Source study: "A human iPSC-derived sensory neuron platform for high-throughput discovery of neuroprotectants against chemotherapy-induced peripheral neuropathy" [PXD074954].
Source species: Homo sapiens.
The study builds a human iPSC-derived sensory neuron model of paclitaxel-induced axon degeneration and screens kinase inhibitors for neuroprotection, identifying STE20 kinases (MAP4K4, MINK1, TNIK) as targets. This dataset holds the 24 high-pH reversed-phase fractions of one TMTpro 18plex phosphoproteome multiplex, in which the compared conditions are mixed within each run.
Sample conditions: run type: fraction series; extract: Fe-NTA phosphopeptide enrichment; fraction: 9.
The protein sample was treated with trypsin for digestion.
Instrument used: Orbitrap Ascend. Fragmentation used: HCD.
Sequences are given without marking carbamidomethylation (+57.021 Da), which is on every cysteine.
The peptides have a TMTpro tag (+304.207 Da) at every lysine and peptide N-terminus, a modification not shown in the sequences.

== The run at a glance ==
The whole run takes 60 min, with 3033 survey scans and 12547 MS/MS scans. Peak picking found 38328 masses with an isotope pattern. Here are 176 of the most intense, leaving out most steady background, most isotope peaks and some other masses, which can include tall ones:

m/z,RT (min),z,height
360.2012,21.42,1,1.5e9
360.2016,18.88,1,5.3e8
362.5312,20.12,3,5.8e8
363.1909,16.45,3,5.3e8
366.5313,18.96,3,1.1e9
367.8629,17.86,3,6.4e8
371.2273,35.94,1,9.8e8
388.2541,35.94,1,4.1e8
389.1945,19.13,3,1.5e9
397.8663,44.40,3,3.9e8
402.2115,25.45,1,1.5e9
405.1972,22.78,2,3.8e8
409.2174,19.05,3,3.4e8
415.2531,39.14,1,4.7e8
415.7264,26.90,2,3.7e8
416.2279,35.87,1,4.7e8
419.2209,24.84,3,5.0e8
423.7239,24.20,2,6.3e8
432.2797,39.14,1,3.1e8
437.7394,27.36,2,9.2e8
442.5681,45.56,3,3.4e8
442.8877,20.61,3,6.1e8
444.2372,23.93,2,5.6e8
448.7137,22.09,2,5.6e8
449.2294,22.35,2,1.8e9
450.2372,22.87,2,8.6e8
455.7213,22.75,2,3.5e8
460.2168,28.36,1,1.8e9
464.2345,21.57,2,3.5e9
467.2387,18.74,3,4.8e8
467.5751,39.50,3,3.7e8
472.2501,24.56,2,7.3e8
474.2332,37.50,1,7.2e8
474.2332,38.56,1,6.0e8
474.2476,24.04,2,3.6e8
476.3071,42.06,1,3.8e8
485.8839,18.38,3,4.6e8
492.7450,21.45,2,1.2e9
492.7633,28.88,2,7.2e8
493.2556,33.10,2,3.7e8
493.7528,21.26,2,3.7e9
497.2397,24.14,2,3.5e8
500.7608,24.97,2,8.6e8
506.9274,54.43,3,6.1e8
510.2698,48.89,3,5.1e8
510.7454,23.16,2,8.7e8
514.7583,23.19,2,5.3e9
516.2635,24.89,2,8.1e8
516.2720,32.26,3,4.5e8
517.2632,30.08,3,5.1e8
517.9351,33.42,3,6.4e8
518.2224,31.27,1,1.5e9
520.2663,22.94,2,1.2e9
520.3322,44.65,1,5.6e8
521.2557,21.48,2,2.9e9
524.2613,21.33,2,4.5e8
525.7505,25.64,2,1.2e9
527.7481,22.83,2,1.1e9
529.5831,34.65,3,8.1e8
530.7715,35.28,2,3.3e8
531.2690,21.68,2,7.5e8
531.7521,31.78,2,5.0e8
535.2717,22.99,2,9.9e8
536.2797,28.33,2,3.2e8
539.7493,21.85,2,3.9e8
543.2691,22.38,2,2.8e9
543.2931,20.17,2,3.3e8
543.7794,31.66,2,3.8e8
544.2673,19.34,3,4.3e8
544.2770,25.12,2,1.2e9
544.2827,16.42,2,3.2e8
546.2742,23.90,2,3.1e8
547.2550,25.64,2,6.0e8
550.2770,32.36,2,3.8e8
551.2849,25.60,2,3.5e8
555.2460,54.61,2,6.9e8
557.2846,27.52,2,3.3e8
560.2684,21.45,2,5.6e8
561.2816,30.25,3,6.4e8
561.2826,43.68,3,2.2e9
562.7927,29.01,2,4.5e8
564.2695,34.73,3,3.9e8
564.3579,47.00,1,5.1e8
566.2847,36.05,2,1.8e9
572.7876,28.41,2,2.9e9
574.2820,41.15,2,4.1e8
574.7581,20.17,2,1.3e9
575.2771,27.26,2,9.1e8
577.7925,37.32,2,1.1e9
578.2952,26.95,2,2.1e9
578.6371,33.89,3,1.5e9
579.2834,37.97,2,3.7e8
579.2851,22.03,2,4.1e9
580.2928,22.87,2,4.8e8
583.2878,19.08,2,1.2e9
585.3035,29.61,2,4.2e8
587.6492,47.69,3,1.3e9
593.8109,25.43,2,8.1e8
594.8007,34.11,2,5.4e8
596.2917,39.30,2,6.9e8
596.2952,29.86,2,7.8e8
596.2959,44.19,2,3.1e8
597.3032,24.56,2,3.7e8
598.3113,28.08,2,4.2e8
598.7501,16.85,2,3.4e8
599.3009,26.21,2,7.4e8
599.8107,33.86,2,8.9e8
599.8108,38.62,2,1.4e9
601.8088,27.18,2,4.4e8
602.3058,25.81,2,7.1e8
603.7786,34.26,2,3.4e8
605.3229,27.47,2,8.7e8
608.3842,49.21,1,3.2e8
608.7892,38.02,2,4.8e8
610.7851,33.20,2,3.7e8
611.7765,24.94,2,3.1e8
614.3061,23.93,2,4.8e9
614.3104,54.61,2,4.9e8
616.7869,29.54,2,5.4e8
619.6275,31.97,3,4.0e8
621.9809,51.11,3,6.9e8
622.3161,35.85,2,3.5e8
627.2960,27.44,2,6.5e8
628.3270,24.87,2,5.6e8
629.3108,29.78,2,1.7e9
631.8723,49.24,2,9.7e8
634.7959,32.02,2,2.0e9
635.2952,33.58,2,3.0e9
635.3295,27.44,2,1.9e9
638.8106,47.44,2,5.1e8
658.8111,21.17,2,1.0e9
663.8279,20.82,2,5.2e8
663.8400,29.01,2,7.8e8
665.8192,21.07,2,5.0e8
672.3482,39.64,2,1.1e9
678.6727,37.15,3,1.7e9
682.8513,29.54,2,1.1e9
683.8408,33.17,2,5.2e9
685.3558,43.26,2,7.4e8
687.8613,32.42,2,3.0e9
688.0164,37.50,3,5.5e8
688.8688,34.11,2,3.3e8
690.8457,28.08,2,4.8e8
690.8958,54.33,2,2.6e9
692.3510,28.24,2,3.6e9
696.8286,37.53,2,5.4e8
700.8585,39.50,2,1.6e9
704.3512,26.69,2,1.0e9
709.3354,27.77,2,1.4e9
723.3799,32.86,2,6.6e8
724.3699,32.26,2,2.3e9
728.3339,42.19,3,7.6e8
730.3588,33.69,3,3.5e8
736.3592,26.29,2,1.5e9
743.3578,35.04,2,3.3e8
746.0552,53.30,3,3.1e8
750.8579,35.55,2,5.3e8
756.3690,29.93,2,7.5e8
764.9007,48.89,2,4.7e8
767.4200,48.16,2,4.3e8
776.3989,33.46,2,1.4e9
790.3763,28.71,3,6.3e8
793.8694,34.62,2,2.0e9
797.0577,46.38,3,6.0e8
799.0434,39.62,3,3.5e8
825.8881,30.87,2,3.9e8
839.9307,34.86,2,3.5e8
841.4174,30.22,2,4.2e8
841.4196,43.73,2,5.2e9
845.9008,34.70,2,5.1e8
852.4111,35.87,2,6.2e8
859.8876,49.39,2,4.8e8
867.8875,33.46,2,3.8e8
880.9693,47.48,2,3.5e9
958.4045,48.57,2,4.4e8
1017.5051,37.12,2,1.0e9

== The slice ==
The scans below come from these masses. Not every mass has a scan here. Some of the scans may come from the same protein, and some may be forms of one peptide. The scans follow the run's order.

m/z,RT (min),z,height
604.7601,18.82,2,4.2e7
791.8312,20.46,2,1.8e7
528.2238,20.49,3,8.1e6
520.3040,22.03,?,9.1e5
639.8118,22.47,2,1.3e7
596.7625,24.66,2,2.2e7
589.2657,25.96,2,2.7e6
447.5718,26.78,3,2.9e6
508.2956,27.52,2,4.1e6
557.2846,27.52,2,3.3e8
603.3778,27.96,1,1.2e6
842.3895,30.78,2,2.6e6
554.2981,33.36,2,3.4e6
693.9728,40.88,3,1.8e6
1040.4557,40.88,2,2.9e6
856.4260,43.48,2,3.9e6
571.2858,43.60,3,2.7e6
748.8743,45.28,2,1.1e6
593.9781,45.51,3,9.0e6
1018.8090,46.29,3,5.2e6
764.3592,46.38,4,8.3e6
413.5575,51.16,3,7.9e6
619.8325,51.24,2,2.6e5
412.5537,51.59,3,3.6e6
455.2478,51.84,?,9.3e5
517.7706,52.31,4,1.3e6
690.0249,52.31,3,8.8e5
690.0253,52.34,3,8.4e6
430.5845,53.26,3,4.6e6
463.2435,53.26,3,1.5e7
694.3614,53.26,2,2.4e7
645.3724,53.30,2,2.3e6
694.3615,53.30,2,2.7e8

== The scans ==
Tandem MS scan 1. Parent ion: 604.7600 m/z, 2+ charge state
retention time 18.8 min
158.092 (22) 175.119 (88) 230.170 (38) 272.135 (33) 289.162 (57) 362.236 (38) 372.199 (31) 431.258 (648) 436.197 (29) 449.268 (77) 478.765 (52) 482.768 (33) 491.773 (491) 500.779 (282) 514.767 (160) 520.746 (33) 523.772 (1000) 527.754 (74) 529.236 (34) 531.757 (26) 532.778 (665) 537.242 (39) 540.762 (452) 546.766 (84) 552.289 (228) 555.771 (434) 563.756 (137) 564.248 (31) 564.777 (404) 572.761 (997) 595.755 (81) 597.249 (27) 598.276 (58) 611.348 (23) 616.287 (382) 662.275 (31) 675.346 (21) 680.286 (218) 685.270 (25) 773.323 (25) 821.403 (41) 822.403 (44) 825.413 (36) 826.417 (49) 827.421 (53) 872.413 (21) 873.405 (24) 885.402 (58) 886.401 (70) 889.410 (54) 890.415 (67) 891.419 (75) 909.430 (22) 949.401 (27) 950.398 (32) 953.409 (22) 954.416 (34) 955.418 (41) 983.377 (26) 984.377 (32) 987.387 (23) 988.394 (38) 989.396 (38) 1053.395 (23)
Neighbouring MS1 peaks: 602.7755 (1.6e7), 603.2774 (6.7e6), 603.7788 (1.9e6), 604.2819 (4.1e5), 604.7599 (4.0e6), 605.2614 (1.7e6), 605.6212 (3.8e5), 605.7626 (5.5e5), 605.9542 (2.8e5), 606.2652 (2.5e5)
Suggested sequence: GS[Phospho]PM[Oxidation]M[Oxidation]NR (confidence 99%)
Protein: Nuclear receptor corepressor 1 (NCOR1, O75376)
Annotated peaks:
ion	m/z
y1-NH3	158.092
y1	175.119
y2-NH3	272.135
y2	289.162
b1	362.236
y3-CH4SO	372.199
b2-H3PO4	431.258
y3	436.197
b2	529.236
prec-H3PO4^2+	555.771
prec-CH4SO^2+	572.761
prec-H2O^2+	595.755
y5-CH4SO	616.287
b4-H3PO4	675.346
y5	680.286
b4	773.323

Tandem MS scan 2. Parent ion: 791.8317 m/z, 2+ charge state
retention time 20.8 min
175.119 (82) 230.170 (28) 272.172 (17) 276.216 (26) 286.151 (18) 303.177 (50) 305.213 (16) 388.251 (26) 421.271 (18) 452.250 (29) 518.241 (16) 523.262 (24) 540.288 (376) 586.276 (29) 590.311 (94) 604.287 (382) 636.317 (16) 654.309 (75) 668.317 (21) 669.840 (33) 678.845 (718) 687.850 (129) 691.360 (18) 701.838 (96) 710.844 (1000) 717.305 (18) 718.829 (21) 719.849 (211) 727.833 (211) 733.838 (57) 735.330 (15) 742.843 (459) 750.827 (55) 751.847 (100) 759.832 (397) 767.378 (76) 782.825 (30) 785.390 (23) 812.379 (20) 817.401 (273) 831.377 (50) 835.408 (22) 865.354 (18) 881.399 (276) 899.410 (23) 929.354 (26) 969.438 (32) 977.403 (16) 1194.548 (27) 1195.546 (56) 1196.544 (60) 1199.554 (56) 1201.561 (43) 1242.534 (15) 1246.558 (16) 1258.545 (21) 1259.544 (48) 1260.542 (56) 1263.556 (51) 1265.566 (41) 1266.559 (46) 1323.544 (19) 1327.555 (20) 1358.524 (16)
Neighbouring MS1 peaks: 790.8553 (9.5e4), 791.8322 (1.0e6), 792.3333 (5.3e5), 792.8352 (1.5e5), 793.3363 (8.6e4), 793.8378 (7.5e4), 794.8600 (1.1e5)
Suggested sequence: M[Oxidation]SDTGS[Phospho]PGM[Oxidation]QR (confidence 98%)
Protein: Kinesin-like protein KIF1B (KIF1B, O60333)
Annotated peaks:
ion	m/z
y1	175.119
y2-NH3	286.151
y2	303.177
cleaved tag	305.213
b1	452.250
y5-CH4SO	540.288
b3-CH4SO	590.311
y5	604.287
b3	654.309
b4-CH4SO	691.360
prec-H3PO4^2+	742.843
prec-CH4SO^2+	759.832
prec-H2O^2+	782.825
b5	812.379
y8-H3PO4	831.377
y8-CH4SO	865.354
b6-H3PO4	881.399
y8	929.354

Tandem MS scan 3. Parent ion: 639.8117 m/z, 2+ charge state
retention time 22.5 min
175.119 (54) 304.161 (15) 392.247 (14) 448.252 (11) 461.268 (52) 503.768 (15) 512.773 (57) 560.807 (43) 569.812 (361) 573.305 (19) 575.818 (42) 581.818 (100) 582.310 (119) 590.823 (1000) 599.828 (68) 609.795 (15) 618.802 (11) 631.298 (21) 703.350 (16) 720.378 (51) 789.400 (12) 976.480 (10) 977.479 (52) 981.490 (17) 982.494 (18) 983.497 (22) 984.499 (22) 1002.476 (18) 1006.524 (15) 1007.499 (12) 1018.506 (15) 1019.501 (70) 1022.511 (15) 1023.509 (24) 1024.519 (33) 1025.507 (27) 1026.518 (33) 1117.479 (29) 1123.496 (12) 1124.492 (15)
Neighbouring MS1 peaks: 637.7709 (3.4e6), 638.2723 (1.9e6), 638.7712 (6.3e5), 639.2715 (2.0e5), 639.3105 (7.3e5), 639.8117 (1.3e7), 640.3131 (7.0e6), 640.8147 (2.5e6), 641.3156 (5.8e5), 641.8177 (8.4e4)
Suggested sequence: SS[Phospho]PYRER (confidence 99%)
Protein: Histone-lysine N-methyltransferase SETD2 (SETD2, Q9BYW2)
Annotated peaks:
ion	m/z
y1	175.119
y2	304.161
b1	392.247
b2-H3PO4	461.268
b6-H3PO4^2+	503.768
prec-H3PO4^2+	590.823
prec-NH3^2+	631.298
y5-NH3	703.350
y5	720.378
y6-H3PO4	789.400
b6-H3PO4	1006.524

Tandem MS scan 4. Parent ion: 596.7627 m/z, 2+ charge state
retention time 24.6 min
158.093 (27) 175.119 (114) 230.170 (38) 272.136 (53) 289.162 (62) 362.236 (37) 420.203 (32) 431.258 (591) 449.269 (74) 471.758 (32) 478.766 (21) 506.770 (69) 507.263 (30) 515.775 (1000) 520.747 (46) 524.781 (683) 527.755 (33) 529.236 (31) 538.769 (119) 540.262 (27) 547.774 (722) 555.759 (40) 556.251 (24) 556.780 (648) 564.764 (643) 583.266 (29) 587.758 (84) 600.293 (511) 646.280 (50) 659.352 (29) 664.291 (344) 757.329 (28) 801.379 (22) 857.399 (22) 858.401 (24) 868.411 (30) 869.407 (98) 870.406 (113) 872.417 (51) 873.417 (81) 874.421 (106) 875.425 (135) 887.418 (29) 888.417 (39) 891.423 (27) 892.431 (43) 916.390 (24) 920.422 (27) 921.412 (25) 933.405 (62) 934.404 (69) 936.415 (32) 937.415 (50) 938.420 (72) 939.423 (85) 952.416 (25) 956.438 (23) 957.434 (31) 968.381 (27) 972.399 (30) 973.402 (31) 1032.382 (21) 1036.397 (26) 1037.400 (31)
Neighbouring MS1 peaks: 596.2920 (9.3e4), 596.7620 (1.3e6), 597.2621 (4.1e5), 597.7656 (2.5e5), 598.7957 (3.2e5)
Relative to scan 1, this peptide measures about 15.99 Da lighter. The peaks in common include that scan's b1, b2, y1 and y2. Moved by the same mass: that scan's b4 to 757.329, y5 to 664.291.
Suggested sequence: GS[Phospho]PMM[Oxidation]NR (confidence 90%); GS[Phospho]PM[Oxidation]MNR (confidence 10%)
Too few site-determining ions to place the modification firmly.
Protein: Nuclear receptor corepressor 1 (NCOR1, O75376)
Annotated peaks, taking the likeliest candidate:
ion	m/z
y1-NH3	158.093
y1	175.119
y2-NH3	272.136
y2	289.162
b1	362.236
b2-H3PO4	431.258
b2	529.236
prec-H3PO4^2+	547.774
prec-CH4SO^2+	564.764
prec-H2O^2+	587.758
y5-CH4SO	600.293
b4-H3PO4	659.352
y5	664.291
b4	757.329
b6-H3PO4	920.422

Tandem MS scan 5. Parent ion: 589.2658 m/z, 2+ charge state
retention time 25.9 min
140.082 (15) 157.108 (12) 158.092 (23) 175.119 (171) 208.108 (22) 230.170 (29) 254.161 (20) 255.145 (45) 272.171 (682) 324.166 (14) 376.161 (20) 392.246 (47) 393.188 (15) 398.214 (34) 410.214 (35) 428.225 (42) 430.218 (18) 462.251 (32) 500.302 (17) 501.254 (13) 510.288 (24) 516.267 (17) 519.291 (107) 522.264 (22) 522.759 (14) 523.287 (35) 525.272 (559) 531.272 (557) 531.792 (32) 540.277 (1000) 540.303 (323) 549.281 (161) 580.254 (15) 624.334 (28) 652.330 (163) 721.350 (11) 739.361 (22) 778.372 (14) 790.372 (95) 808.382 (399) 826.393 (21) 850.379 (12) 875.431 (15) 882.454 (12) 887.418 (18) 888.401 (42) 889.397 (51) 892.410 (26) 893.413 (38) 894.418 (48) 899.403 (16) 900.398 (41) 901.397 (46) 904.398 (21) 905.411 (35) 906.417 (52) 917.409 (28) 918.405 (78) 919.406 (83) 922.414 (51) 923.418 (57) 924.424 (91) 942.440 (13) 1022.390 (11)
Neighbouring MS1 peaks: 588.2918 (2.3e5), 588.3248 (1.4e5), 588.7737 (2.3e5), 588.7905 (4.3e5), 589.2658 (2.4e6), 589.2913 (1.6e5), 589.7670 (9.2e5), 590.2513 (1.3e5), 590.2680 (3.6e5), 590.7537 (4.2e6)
Suggested sequence: SMESS[Phospho]PR (confidence 99%)
Protein: Lysine-rich nucleolar protein 1 (KNOP1, Q1ED39)
Annotated peaks:
ion	m/z
y1-H2O	157.108
y1-NH3	158.092
y1	175.119
y2-H2O	254.161
y2-NH3	255.145
y2	272.171
b1	392.246
y4-H3PO4	428.225
b2	523.287
prec-H3PO4^2+	540.277
prec-H2O^2+	580.254
a3	624.334
b3	652.330
b4-H2O	721.350
b4	739.361
b5-H3PO4	808.382

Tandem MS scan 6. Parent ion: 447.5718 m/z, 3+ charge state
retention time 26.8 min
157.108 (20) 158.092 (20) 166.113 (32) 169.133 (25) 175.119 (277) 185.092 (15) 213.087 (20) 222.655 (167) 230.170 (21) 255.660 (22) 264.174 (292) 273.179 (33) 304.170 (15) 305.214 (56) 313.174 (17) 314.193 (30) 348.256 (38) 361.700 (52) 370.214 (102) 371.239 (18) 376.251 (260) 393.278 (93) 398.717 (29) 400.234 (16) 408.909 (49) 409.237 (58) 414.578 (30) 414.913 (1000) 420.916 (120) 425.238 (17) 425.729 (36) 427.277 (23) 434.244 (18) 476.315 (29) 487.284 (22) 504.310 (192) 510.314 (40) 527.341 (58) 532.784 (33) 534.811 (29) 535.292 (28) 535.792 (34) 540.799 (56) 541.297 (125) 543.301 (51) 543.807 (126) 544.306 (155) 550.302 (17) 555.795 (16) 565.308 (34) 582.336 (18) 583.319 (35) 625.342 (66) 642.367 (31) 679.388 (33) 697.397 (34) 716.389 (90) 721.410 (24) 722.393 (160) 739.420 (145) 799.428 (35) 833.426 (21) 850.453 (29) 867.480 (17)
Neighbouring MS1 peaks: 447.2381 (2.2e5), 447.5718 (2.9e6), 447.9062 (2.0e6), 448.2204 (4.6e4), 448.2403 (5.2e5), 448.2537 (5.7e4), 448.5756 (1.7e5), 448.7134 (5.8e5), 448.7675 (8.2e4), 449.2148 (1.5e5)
Suggested sequence: AQPDT[Phospho]LRR (confidence 99%)
Protein: Rho-related GTP-binding protein RhoG (RHOG, P84095)
Annotated peaks:
ion	m/z
y1-H2O	157.108
y1-NH3	158.092
y2^2+	166.113
y1	175.119
int. PD-CO	185.092
int. PD	213.087
y3^2+	222.655
y4-H3PO4^2+	264.174
cleaved tag	305.214
y2-NH3	314.193
a1	348.256
y6-H3PO4^2+	370.214
b1	376.251
prec-H3PO4^3+	414.913
y3-NH3	427.277
y7-H3PO4^2+	434.244
a2	476.315
b2-NH3	487.284
b2	504.310
y4-H3PO4	527.341
b7-H3PO4^2+	534.811
y5-H3PO4	642.367
b4	716.389
y6-H3PO4	739.420
b5-H3PO4	799.428
y7-H3PO4	867.480

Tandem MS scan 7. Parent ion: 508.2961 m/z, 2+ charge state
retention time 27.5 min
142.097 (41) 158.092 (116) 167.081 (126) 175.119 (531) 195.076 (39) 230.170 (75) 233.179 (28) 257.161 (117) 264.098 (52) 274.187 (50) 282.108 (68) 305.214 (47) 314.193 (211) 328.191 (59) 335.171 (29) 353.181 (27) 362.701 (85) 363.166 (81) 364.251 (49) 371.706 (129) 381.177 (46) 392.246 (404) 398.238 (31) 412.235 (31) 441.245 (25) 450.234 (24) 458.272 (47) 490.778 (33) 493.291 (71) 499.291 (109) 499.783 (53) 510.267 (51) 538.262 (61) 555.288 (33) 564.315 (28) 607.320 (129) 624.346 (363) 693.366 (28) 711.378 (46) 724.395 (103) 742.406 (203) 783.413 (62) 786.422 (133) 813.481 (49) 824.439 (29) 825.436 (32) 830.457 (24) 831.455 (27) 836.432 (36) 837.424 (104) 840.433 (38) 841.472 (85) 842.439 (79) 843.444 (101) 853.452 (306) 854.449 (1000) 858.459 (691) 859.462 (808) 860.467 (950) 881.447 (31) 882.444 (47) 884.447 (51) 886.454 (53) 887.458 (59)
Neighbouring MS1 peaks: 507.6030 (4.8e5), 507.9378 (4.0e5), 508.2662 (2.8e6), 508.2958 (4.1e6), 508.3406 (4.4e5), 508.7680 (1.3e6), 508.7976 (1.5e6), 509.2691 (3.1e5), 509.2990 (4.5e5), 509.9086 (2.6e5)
Suggested sequence: SPS[Dehydrated]PSVR (confidence 90%)
Protein: Nuclear receptor corepressor 1 (NCOR1, O75376) (or a close relative)
Annotated peaks:
ion	m/z
y1-NH3	158.092
y1	175.119
y2-NH3	257.161
y2	274.187
cleaved tag	305.214
int. S[Dehydrated]PSV	353.181
a1	364.251
b1	392.246
y4-NH3	441.245
int. PS[Dehydrated]PSV	450.234
y4	458.272
prec-H2O^2+	499.291
prec-NH3^2+	499.783
y5-NH3	510.267
y6-NH3	607.320
y6	624.346
b5-H2O	724.395
b5	742.406
a6	813.481
b6	841.472

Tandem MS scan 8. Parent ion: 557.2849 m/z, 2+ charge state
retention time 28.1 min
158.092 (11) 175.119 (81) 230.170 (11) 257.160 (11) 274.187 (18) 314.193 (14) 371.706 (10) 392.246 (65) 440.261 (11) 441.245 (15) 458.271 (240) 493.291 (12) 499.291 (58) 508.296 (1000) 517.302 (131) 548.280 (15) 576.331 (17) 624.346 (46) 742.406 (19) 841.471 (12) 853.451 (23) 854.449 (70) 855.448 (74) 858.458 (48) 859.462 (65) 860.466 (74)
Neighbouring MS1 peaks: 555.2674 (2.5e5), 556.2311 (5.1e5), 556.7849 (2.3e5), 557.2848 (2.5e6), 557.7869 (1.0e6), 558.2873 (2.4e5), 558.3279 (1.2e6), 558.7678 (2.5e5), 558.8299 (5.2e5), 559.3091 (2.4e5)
Against scan 7, the neutral mass is about 97.98 Da heavier. Recurring here: scan 7's b1, y1, y2 and y4.
Suggested sequence: SPS[Phospho]PSVR (confidence 95%)
Protein: Nuclear receptor corepressor 1 (NCOR1, O75376) (or a close relative)
Annotated peaks:
ion	m/z
y1-NH3	158.092
y1	175.119
y2-NH3	257.160
y2	274.187
b1	392.246
y4-H2O	440.261
y4-NH3	441.245
y4	458.271
prec-H3PO4^2+	508.296
prec-H2O^2+	548.280
y6-H3PO4	624.346
b5-H3PO4	742.406
b6-H3PO4	841.471

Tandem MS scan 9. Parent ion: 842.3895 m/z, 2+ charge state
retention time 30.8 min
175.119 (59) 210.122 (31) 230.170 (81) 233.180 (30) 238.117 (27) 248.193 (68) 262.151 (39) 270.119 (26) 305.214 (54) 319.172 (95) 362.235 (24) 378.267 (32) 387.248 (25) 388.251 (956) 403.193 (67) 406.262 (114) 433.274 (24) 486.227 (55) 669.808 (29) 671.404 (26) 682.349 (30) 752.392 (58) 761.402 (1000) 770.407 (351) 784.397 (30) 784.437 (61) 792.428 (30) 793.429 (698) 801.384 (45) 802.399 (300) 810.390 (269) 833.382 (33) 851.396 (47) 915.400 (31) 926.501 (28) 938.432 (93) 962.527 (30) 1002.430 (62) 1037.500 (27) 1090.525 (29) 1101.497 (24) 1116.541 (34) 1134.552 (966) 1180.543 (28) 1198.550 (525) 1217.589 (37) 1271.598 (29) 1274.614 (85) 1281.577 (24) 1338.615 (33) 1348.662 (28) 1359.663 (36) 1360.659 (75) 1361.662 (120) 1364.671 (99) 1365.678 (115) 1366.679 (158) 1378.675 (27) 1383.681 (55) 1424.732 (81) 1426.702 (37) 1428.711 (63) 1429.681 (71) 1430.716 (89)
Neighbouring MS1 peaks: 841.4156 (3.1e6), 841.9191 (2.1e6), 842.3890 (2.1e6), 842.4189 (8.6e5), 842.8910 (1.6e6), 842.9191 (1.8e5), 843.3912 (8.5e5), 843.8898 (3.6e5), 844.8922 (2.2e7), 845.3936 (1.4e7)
Suggested sequence: T[Phospho]PVSYQNTM[Oxidation]SR (confidence 90%)
Protein: Nuclear receptor corepressor 1 (NCOR1, O75376)
Annotated peaks:
ion	m/z
y1	175.119
y2	262.151
cleaved tag	305.214
b1	486.227
b4-H3PO4	671.404
b3	682.349
prec-CH4SO^2+	810.390
prec-H2O^2+	833.382
y7-CH4SO	851.396
y7	915.400
y8-CH4SO	938.432
b6-H3PO4	962.527
y8	1002.430
y9-CH4SO	1037.500
y9	1101.497
y10-CH4SO	1134.552
y10-H2O	1180.543
y10	1198.550

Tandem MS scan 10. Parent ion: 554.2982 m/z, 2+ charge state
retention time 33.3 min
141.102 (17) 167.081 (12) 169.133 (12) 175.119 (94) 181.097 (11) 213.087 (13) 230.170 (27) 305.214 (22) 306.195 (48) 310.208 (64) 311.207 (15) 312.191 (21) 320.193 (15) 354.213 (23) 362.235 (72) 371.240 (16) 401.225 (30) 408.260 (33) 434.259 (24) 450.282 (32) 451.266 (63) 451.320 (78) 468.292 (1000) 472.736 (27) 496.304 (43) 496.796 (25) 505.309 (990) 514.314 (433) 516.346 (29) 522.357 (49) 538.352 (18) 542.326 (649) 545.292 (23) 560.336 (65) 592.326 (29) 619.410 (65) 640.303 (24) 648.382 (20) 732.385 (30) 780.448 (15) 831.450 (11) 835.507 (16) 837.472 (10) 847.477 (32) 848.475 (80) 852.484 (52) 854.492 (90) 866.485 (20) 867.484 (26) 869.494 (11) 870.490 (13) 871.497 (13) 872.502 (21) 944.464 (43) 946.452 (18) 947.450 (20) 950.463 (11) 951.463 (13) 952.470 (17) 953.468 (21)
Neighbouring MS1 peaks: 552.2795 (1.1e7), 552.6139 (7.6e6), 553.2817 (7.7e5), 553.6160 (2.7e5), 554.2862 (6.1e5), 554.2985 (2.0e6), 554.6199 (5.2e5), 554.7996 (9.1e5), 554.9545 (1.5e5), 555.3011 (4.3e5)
Suggested sequence: GPT[Phospho]PPVR (confidence 95%)
Protein: Roundabout homolog 1 (ROBO1, Q9Y6N7)
Annotated peaks:
ion	m/z
y1	175.119
cleaved tag	305.214
y3-NH3	354.213
b1	362.235
y3	371.240
y4-H2O	450.282
y4-NH3	451.266
y4	468.292
prec-H3PO4^2+	505.309
b3-H3PO4	542.326
prec-H2O^2+	545.292
b3	640.303
y6-H3PO4	648.382

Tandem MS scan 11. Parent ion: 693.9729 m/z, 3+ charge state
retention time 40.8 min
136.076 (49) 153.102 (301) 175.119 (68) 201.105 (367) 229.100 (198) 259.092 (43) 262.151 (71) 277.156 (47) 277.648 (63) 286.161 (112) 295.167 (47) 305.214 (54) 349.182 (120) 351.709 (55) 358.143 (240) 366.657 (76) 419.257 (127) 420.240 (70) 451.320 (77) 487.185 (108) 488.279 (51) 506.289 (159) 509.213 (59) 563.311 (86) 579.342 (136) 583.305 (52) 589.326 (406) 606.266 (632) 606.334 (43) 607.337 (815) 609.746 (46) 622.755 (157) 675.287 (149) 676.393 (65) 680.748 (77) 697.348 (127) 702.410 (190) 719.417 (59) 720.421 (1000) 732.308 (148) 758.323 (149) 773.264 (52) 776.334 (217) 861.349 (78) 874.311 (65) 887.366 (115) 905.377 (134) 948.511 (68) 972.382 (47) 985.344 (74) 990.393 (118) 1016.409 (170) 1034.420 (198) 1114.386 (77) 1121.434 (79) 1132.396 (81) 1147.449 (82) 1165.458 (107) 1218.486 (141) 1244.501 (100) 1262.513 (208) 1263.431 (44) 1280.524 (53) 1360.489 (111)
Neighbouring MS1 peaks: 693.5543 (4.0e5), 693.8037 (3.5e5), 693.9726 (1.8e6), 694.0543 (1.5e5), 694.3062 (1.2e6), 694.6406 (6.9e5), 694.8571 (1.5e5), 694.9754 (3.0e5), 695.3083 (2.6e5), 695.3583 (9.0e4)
Suggested sequence: NSTLPMEETS[Phospho]PCSSR (confidence 99%)
Protein: Histone-lysine N-methyltransferase SETD2 (SETD2, Q9BYW2)
Annotated peaks:
ion	m/z
y1	175.119
int. PM-CO	201.105
int. PM	229.100
int. EE	259.092
y2	262.151
cleaved tag	305.214
y3	349.182
int. PME	358.143
b1	419.257
int. PMEE	487.185
b2-H2O	488.279
b2	506.289
y4	509.213
a3	579.342
b3-H2O	589.326
y5	606.266
b3	607.337
y6-H3PO4	675.287
y11^2+	680.748
b4-H2O	702.410
b4	720.421
y6	773.264
y7-H3PO4	776.334
y7	874.311
y8-H3PO4	905.377
b6	948.511
y8-H2O	985.344
y9-H3PO4	1034.420
y9-H2O	1114.386
y9	1132.396
y10-H3PO4	1165.458
y11-H3PO4	1262.513
y10	1263.431
y11	1360.489

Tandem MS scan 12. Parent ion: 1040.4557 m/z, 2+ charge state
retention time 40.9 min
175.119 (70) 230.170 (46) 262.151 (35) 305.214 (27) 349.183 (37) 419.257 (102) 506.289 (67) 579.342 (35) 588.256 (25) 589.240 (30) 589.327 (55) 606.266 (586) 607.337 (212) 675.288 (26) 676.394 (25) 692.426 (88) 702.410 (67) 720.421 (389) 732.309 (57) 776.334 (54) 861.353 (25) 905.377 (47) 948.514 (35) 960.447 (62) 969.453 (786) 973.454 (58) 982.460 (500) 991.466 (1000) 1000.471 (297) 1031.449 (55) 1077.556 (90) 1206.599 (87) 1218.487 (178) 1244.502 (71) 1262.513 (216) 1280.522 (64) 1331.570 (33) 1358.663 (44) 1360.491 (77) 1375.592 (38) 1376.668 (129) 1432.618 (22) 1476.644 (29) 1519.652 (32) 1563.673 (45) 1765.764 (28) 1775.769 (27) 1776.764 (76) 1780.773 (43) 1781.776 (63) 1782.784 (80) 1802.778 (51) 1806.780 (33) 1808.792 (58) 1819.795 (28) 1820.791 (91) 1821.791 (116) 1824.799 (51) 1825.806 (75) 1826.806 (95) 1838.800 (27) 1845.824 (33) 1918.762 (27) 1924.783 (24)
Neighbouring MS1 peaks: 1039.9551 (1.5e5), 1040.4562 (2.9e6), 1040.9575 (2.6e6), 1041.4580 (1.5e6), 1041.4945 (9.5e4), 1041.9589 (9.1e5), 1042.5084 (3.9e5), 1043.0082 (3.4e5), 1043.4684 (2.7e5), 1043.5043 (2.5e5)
The same neutral mass as scan 11, at another charge and at about the same time. Shared peaks include that scan's b3, b4, b6, y1, y2, y3, y5 and y11.
Suggested sequence: NSTLPMEETS[Phospho]PCSSR (confidence 98%)
Protein: Histone-lysine N-methyltransferase SETD2 (SETD2, Q9BYW2)
Annotated peaks:
ion	m/z
y1	175.119
y2	262.151
cleaved tag	305.214
y3	349.183
b1	419.257
b2	506.289
a3	579.342
y5-H2O	588.256
y5-NH3	589.240
b3-H2O	589.327
y5	606.266
b3	607.337
y6-H3PO4	675.288
a4	692.426
b4-H2O	702.410
b4	720.421
y7-H3PO4	776.334
y8-H3PO4	905.377
b6	948.514
prec-H3PO4^2+	991.466
prec-H2O^2+	1031.449
b7	1077.556
b8	1206.599
y11-H3PO4	1262.513
y11	1360.491
y12-H3PO4	1375.592
b10-H3PO4	1376.668
y13-H3PO4	1476.644
y14-H3PO4	1563.673

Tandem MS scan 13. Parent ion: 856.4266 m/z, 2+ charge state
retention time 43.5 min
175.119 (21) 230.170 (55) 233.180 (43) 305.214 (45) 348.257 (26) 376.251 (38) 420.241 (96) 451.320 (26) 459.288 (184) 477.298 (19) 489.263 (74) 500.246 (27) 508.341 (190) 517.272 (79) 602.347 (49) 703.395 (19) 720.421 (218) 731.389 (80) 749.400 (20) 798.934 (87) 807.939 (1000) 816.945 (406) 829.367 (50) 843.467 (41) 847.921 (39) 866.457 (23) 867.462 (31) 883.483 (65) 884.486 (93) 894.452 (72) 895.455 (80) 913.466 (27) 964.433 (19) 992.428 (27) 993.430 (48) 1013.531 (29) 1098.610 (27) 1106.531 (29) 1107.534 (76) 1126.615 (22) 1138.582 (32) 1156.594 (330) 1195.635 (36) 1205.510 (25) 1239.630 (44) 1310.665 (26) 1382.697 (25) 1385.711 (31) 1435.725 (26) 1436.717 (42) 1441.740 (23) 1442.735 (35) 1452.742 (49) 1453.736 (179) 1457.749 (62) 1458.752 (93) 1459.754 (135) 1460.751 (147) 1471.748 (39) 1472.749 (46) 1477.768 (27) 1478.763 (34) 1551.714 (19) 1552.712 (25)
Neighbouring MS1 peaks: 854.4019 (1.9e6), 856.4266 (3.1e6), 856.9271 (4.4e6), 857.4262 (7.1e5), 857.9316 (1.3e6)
Suggested sequence: DS[Phospho]LEYPDGK (confidence 99%)
Protein: Synapse differentiation-inducing gene protein 1 (SYNDIG1, Q9H7V2)
Annotated peaks:
ion	m/z
cleaved tag	305.214
b1	420.241
y1	451.320
b2-H3PO4	489.263
y2	508.341
b3-H3PO4	602.347
y4-NH3	703.395
y4	720.421
b4-H3PO4	731.389
b4	829.367
y5-NH3	866.457
y5	883.483
b5-H3PO4	894.452
b5-H3PO4 13C	895.455
a5	964.433
b5	992.428
b7-H3PO4	1106.531

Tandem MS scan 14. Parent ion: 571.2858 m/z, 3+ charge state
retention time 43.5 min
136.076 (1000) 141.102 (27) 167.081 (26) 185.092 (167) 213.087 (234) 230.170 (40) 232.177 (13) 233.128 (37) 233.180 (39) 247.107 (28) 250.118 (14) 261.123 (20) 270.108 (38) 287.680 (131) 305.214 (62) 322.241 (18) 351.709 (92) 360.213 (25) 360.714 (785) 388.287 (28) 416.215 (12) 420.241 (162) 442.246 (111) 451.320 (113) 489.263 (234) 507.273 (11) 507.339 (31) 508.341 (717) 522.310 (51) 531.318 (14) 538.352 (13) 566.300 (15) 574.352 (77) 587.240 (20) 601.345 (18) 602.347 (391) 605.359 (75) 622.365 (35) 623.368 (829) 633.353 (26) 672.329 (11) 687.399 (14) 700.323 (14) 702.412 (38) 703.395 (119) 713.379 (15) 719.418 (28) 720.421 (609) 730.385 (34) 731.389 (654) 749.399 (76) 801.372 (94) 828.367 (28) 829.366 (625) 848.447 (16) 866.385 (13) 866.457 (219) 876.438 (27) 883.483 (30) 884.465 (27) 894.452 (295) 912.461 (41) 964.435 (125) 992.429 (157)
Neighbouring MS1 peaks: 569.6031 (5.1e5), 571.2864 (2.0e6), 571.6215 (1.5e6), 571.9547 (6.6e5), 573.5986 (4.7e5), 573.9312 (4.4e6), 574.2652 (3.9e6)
Same neutral mass as scan 13, at another charge and at about the same time. The peaks in common include scan 13's b1, b4, b5, y1, y2, y4 and y5.
Suggested sequence: DS[Phospho]LEYPDGK (confidence 99%)
Protein: Synapse differentiation-inducing gene protein 1 (SYNDIG1, Q9H7V2)
Annotated peaks:
ion	m/z
imm(Y)	136.076
int. PD-CO	185.092
int. PD	213.087
int. YP-CO	233.128
int. YP	261.123
int. PDG	270.108
cleaved tag	305.214
y4-H2O^2+	351.709
y4^2+	360.714
b1	420.241
y5^2+	442.246
y1	451.320
b2-H3PO4	489.263
y2	508.341
b2	587.240
b3-H3PO4	602.347
y3-H2O	605.359
y3	623.368
a3	672.329
b3	700.323
y4-H2O	702.412
y4-NH3	703.395
y4	720.421
b4-H3PO4	731.389
a4	801.372
b4	829.366
y5-NH3	866.457
y5	883.483
b5-H3PO4	894.452
a5	964.435
b5	992.429

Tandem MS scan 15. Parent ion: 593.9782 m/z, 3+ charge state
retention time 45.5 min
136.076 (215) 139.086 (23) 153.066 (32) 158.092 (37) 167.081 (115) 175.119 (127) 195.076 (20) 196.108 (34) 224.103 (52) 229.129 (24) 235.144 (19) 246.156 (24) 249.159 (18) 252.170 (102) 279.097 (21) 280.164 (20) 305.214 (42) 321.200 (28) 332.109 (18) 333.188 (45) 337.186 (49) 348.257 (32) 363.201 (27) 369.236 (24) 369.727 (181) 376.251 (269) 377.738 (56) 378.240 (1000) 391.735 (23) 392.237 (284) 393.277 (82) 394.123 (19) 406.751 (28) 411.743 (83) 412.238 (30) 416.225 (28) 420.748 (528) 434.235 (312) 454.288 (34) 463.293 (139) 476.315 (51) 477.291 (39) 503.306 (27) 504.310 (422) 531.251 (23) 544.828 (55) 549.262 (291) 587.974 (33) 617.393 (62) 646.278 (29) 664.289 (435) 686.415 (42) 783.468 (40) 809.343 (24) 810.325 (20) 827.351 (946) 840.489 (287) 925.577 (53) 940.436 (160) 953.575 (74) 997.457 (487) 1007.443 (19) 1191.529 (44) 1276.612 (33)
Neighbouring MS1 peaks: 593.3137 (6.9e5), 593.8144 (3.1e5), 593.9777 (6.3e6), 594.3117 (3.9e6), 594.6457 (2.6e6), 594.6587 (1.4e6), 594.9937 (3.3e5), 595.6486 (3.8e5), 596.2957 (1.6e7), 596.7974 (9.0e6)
Suggested sequence: AQLS[Dehydrated]PGIYDDTSAR (confidence 90%)
Protein: Nuclear receptor corepressor 1 (NCOR1, O75376)
Annotated peaks:
ion	m/z
imm(Y)	136.076
int. S[Dehydrated]P-CO	139.086
y1-NH3	158.092
int. S[Dehydrated]P	167.081
y1	175.119
int. S[Dehydrated]PG	224.103
y2-NH3	229.129
y2	246.156
int. YD	279.097
int. LS[Dehydrated]P	280.164
cleaved tag	305.214
int. DDT	332.109
y3	333.188
int. LS[Dehydrated]PG	337.186
a1	348.257
b1	376.251
int. YDD	394.123
y4-H2O	416.225
y4	434.235
a2	476.315
b2	504.310
y5-H2O	531.251
y5	549.262
prec-H2O^3+	587.974
b3	617.393
y6-H2O	646.278
y6	664.289
b4	686.415
b5	783.468
y7-H2O	809.343
y7-NH3	810.325
y7	827.351
b6	840.489
a7	925.577
y8	940.436
b7	953.575
y9	997.457
y12	1276.612

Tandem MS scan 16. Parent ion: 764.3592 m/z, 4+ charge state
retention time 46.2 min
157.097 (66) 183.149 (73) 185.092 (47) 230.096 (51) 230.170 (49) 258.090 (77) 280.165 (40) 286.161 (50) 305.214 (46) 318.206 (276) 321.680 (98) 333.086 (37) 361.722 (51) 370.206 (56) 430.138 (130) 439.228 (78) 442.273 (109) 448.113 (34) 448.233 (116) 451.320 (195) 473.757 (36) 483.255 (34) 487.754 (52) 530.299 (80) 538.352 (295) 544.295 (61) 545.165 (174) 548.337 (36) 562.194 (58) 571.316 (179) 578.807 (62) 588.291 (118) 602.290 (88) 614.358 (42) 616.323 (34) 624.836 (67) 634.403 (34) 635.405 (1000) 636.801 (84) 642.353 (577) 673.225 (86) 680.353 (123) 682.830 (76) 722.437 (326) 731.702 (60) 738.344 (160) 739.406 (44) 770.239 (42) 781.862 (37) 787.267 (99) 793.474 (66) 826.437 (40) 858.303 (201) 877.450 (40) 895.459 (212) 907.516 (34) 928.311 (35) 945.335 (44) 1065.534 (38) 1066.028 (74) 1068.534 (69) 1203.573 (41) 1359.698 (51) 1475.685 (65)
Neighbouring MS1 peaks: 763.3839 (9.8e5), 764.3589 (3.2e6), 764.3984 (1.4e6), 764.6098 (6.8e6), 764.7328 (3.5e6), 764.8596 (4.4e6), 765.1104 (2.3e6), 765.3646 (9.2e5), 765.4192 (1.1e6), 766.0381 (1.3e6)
Suggested sequence: HEAPSS[Phospho]PISGQPCGDDQNASPSK (confidence 98%)
Protein: Nuclear receptor corepressor 1 (NCOR1, O75376)
Annotated peaks:
ion	m/z
int. PS-CO	157.097
int. PS	185.092
int. PC-CO	230.096
int. PC	258.090
b2^2+	286.161
cleaved tag	305.214
y3^2+	318.206
b3^2+	321.680
int. CGD	333.086
y4^2+	361.722
b4^2+	370.206
int. PCGD	430.138
b1	442.273
int. CGDD	448.113
b6-H3PO4^2+	448.233
y1	451.320
int. PISGQ	483.255
y2	538.352
int. PCGDD	545.165
b2	571.316
b8^2+	602.290
a3	614.358
y3	635.405
b9-H2O^2+	636.801
b3	642.353
int. PCGDDQ	673.225
y4	722.437
b11^2+	738.344
b4	739.406
y12-NH3^2+	781.862
y5	793.474
b5	826.437
b6-H3PO4	895.459
y6	907.516
b8	1203.573
b11	1475.685

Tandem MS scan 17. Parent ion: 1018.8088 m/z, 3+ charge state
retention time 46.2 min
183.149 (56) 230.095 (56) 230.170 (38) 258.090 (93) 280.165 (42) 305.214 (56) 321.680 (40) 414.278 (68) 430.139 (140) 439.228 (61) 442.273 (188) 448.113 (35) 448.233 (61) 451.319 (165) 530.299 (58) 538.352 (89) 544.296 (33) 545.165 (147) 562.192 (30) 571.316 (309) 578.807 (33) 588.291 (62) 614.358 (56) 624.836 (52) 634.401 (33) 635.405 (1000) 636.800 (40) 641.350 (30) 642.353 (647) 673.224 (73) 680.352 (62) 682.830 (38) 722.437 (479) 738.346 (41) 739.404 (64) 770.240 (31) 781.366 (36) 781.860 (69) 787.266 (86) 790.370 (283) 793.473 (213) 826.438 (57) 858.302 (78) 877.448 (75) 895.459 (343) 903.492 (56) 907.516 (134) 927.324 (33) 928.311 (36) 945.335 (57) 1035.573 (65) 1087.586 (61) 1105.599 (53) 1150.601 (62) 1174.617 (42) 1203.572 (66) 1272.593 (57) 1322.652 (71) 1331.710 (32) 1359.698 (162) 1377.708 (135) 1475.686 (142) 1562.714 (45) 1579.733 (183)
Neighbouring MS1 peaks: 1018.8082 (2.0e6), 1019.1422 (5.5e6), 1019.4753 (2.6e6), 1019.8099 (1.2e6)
The same neutral mass as scan 16, in a different charge state and at about the same time. Recurring here: scan 16's b11, b11^2+, y1, y2, y3, y4, y5 and y6.
Suggested sequence: HEAPSS[Phospho]PISGQPCGDDQNASPSK (confidence 98%)
Protein: Nuclear receptor corepressor 1 (NCOR1, O75376)
Annotated peaks:
ion	m/z
int. PC-CO	230.095
int. PC	258.090
cleaved tag	305.214
b3^2+	321.680
a1	414.278
int. PCGD	430.139
b1	442.273
int. CGDD	448.113
b6-H3PO4^2+	448.233
y1	451.319
y2	538.352
int. PCGDD	545.165
b2	571.316
a3	614.358
y3	635.405
b9-H2O^2+	636.800
b3	642.353
int. PCGDDQ	673.224
y4	722.437
b11^2+	738.346
b4	739.404
y12-H2O^2+	781.366
y12-NH3^2+	781.860
y12^2+	790.370
y5	793.473
b5	826.438
b6-H3PO4	895.459
y6	907.516
y7	1035.573
b8-H3PO4	1105.599
y8	1150.601
b8	1203.572
b9-H2O	1272.593
y10	1322.652
b11-H3PO4	1377.708
b11	1475.686
y12-NH3	1562.714
y12	1579.733

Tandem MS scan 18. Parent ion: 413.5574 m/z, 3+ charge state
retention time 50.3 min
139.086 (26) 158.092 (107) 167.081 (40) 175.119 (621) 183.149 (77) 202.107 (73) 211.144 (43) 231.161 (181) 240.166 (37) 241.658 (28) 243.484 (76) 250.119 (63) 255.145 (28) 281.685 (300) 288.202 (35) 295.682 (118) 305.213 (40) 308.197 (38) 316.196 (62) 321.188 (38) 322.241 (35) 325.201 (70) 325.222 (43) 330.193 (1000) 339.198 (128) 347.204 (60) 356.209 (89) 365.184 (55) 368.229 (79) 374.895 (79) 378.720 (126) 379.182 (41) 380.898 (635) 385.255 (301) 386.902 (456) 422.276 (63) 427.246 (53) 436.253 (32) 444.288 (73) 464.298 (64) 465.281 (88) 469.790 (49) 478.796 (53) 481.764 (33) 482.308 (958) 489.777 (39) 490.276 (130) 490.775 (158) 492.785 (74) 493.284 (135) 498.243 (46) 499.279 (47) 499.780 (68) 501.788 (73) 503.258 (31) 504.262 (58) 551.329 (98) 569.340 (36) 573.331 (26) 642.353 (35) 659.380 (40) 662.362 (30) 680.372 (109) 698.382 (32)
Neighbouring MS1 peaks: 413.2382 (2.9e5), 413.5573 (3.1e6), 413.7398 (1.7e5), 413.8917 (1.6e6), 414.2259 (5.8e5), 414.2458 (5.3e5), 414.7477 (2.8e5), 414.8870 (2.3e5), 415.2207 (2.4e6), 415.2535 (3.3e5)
Suggested sequence: RES[Phospho]PPIR (confidence 99%)
Protein: Nuclear receptor corepressor 1 (NCOR1, O75376)
Annotated peaks:
ion	m/z
y1-NH3	158.092
y1	175.119
int. PI-CO	183.149
int. PI	211.144
b1^2+	231.161
y4^2+	241.658
y2	288.202
b2^2+	295.682
cleaved tag	305.213
int. PPI	308.197
b3-H3PO4^2+	330.193
y3-NH3	368.229
b4-H3PO4^2+	378.720
b3^2+	379.182
prec-H3PO4^3+	380.898
y3	385.255
b5-H3PO4^2+	427.246
y4-H2O	464.298
y4-NH3	465.281
y4	482.308
y5-H3PO4	551.329
b2-NH3	573.331
b3-H3PO4	659.380
y6-H3PO4	680.372

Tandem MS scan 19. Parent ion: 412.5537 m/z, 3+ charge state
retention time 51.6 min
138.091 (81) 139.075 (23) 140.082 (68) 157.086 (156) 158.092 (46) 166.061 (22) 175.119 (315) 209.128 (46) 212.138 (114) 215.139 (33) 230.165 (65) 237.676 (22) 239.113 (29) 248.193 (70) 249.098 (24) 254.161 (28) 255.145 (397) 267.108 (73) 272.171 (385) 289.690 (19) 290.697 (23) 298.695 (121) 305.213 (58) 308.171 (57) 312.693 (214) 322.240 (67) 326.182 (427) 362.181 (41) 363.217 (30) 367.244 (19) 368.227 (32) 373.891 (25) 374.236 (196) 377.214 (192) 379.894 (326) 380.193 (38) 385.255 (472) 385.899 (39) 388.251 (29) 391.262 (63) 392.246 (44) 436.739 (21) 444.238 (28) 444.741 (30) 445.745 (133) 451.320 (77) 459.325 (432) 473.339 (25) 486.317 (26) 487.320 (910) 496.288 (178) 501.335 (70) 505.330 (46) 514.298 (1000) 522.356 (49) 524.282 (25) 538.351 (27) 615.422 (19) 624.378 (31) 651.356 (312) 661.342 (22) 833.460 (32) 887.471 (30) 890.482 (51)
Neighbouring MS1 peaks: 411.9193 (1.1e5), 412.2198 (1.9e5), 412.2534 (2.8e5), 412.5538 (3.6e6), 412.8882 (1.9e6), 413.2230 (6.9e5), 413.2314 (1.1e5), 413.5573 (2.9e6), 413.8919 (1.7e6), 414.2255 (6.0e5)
Suggested sequence: S[Phospho]IHEIPR (confidence 99%)
Protein: Nuclear receptor corepressor 1 (NCOR1, O75376) (or a close relative)
Annotated peaks:
ion	m/z
y1-NH3	158.092
y1	175.119
int. HE-CO	239.113
int. HE-H2O	249.098
y2-H2O	254.161
y2-NH3	255.145
int. HE	267.108
y2	272.171
cleaved tag	305.213
b3-H3PO4^2+	312.693
y5^2+	326.182
int. IHE-H2O	362.181
y3-H2O	367.244
y3-NH3	368.227
b4-H3PO4^2+	377.214
prec-H3PO4^3+	379.894
int. IHE	380.193
y3	385.255
b2-H3PO4	487.320
y4-H2O	496.288
y4	514.298
b3-H3PO4	624.378
y5	651.356

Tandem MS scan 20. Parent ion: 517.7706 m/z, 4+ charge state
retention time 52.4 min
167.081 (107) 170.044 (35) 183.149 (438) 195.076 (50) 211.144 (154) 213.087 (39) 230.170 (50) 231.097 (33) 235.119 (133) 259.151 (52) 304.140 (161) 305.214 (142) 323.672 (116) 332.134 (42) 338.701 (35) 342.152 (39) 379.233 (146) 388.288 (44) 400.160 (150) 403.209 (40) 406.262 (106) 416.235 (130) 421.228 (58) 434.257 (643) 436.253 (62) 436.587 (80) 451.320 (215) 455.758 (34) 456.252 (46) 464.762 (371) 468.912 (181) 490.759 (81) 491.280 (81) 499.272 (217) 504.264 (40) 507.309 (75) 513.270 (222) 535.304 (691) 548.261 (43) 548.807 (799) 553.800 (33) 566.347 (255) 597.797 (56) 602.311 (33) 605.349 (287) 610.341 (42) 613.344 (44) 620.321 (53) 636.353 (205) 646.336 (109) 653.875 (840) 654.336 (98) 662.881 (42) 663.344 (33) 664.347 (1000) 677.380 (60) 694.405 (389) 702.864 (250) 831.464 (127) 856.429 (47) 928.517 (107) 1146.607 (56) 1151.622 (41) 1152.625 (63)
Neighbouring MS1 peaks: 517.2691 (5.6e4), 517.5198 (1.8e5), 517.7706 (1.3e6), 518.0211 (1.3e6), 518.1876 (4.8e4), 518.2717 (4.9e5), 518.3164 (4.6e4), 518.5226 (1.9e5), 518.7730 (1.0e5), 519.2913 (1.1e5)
Suggested sequence: ETEPLVS[Phospho]PHQDK (confidence 99%)
Protein: Histone-lysine N-methyltransferase SETD2 (SETD2, Q9BYW2)
Annotated peaks:
ion	m/z
int. PL-CO	183.149
int. PL	211.144
int. TE-H2O	213.087
int. TE	231.097
int. PH	235.119
cleaved tag	305.214
y3-H2O^2+	338.701
a1	406.262
y4^2+	416.235
b1	434.257
y1	451.320
y5-H2O^2+	455.758
y5-NH3^2+	456.252
y5^2+	464.762
y9^3+	468.912
y6-H3PO4^2+	499.272
a2	507.309
prec-H2O^4+	513.270
b2	535.304
y6^2+	548.261
y7-H3PO4^2+	548.807
y2	566.347
y7^2+	597.797
y8-H3PO4^2+	605.349
a3	636.353
b3-H2O	646.336
y9-H3PO4^2+	653.875
y8^2+	654.336
b3	664.347
y3-NH3	677.380
y3	694.405
y9^2+	702.864
y4	831.464
y5	928.517

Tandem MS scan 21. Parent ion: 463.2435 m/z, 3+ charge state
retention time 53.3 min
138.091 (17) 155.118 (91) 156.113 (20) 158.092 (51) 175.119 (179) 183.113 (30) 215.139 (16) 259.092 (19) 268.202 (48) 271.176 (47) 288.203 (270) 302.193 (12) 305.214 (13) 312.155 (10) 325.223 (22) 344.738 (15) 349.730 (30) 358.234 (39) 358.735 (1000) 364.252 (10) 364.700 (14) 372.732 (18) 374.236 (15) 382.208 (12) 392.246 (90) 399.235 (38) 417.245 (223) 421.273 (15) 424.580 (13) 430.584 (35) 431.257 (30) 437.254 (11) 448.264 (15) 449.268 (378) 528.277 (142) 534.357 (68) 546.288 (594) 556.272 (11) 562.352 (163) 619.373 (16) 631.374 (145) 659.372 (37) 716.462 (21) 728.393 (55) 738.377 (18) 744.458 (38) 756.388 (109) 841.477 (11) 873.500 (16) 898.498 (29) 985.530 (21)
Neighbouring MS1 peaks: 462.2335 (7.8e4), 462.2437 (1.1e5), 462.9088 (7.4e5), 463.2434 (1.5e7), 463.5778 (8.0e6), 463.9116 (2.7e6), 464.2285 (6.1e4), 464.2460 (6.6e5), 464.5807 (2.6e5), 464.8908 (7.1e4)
Suggested sequence: SGLS[Phospho]LEELR (confidence 99%)
Protein: Kinesin-like protein KIF1B (KIF1B, O60333)
Annotated peaks:
ion	m/z
y1-NH3	158.092
y1	175.119
int. EE	259.092
y2-NH3	271.176
y2	288.203
cleaved tag	305.214
a1	364.252
y6-H3PO4^2+	364.700
b1	392.246
y3-H2O	399.235
y3	417.245
a2	421.273
prec-H3PO4^3+	430.584
b2-H2O	431.257
b2	449.268
y4-H2O	528.277
a3	534.357
y4	546.288
b3	562.352
b4-H3PO4	631.374
y5	659.372
y6-H3PO4	728.393
b5-H3PO4	744.458
y7-H3PO4	841.477
b6-H3PO4	873.500
y8-H3PO4	898.498

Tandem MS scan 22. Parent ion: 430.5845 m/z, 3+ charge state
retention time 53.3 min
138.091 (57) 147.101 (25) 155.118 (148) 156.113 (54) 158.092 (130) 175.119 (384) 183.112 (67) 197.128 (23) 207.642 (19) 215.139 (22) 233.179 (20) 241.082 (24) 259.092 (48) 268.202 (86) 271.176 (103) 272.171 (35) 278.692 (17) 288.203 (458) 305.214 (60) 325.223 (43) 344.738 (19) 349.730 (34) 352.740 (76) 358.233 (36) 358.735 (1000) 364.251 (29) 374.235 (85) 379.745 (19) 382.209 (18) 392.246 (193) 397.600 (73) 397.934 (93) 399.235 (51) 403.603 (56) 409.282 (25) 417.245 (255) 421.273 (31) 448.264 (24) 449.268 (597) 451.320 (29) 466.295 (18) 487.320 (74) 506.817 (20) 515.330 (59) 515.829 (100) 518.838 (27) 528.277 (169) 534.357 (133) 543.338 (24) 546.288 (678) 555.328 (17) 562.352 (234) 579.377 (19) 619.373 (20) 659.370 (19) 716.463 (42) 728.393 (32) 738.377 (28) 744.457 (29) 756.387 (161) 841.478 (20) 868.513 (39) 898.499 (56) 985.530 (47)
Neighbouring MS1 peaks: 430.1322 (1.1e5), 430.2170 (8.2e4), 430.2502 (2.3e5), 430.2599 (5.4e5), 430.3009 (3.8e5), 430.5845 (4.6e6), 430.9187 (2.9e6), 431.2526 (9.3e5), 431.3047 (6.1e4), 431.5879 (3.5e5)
Relative to scan 21, the neutral mass is about 97.98 Da lighter. The peaks in common include scan 21's b1, b2, b3, y1, y2, y3, y4 and y5.
Suggested sequence: SGLS[Dehydrated]LEELR (confidence 90%)
Protein: Kinesin-like protein KIF1B (KIF1B, O60333)
Annotated peaks:
ion	m/z
int. LS[Dehydrated]-CO	155.118
y1-NH3	158.092
y1	175.119
int. LS[Dehydrated]	183.112
int. EE-H2O	241.082
int. EE	259.092
y2-NH3	271.176
y2	288.203
cleaved tag	305.214
a1	364.251
b1	392.246
y3-H2O	399.235
y3	417.245
a2	421.273
b2	449.268
y4-H2O	528.277
a3	534.357
y4	546.288
b3	562.352
y5	659.370
a5	716.463
y6	728.393
b5	744.457
y7	841.478
y8	898.499

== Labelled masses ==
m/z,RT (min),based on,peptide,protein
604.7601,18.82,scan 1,GS[Phospho]PM[Oxidation]M[Oxidation]NR,NCOR1
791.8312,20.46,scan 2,M[Oxidation]SDTGS[Phospho]PGM[Oxidation]QR,KIF1B
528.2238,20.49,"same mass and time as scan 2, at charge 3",M[Oxidation]SDTGS[Phospho]PGM[Oxidation]QR,KIF1B
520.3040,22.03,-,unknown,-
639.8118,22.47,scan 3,SS[Phospho]PYRER,SETD2
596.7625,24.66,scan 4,GS[Phospho]PMM[Oxidation]NR (site uncertain),NCOR1
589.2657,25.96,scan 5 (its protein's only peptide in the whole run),SMESS[Phospho]PR,KNOP1 (rests on one peptide)
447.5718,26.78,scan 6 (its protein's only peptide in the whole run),AQPDT[Phospho]LRR,RHOG (rests on one peptide)
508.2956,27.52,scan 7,SPS[Dehydrated]PSVR,NCOR1 (or a close relative)
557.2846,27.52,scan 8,SPS[Phospho]PSVR,NCOR1 (or a close relative)
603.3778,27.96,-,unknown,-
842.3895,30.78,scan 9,T[Phospho]PVSYQNTM[Oxidation]SR,NCOR1
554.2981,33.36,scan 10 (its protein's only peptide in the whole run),GPT[Phospho]PPVR,ROBO1 (rests on one peptide)
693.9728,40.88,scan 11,NSTLPMEETS[Phospho]PCSSR,SETD2
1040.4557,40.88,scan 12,NSTLPMEETS[Phospho]PCSSR,SETD2
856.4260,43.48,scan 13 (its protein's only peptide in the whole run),DS[Phospho]LEYPDGK,SYNDIG1 (rests on one peptide)
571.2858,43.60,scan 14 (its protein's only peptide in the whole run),DS[Phospho]LEYPDGK,SYNDIG1 (rests on one peptide)
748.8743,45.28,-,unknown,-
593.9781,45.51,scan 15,AQLS[Dehydrated]PGIYDDTSAR,NCOR1
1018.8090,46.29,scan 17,HEAPSS[Phospho]PISGQPCGDDQNASPSK,NCOR1
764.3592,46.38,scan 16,HEAPSS[Phospho]PISGQPCGDDQNASPSK,NCOR1
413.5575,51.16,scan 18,RES[Phospho]PPIR,NCOR1
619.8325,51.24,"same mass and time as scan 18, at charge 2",RES[Phospho]PPIR,NCOR1
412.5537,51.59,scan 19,S[Phospho]IHEIPR,NCOR1 (or a close relative)
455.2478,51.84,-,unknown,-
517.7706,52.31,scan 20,ETEPLVS[Phospho]PHQDK,SETD2
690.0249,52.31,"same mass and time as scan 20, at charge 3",ETEPLVS[Phospho]PHQDK,SETD2
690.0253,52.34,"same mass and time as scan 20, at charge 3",ETEPLVS[Phospho]PHQDK,SETD2
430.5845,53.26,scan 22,SGLS[Dehydrated]LEELR,KIF1B
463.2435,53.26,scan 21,SGLS[Phospho]LEELR,KIF1B
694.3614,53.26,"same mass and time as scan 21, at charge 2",SGLS[Phospho]LEELR,KIF1B
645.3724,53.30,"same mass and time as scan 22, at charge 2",SGLS[Dehydrated]LEELR,KIF1B
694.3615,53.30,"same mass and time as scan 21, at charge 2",SGLS[Phospho]LEELR,KIF1B

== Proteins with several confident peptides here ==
- Scans 1, 4, 7, 8, 9, 15, 16, 17, 18 and 19: 7 peptides of Nuclear receptor corepressor 1 (NCOR1, O75376). These scans cover residues 153-175, 1320-1326, 1350-1356, 1469-1482, 1484-1501 and 1756-1762 of its 2440 residues. 2 of the peptides could also come from a close relative.
- Scans 2, 21 and 22: 2 peptides of Kinesin-like protein KIF1B (KIF1B, O60333). These scans cover residues 1054-1062 and 1449-1459 of its 1816 residues.
- Scans 3, 11, 12 and 20: 3 peptides of Histone-lysine N-methyltransferase SETD2 (SETD2, Q9BYW2). These scans cover residues 437-443, 748-759 and 1075-1089 of its 2564 residues.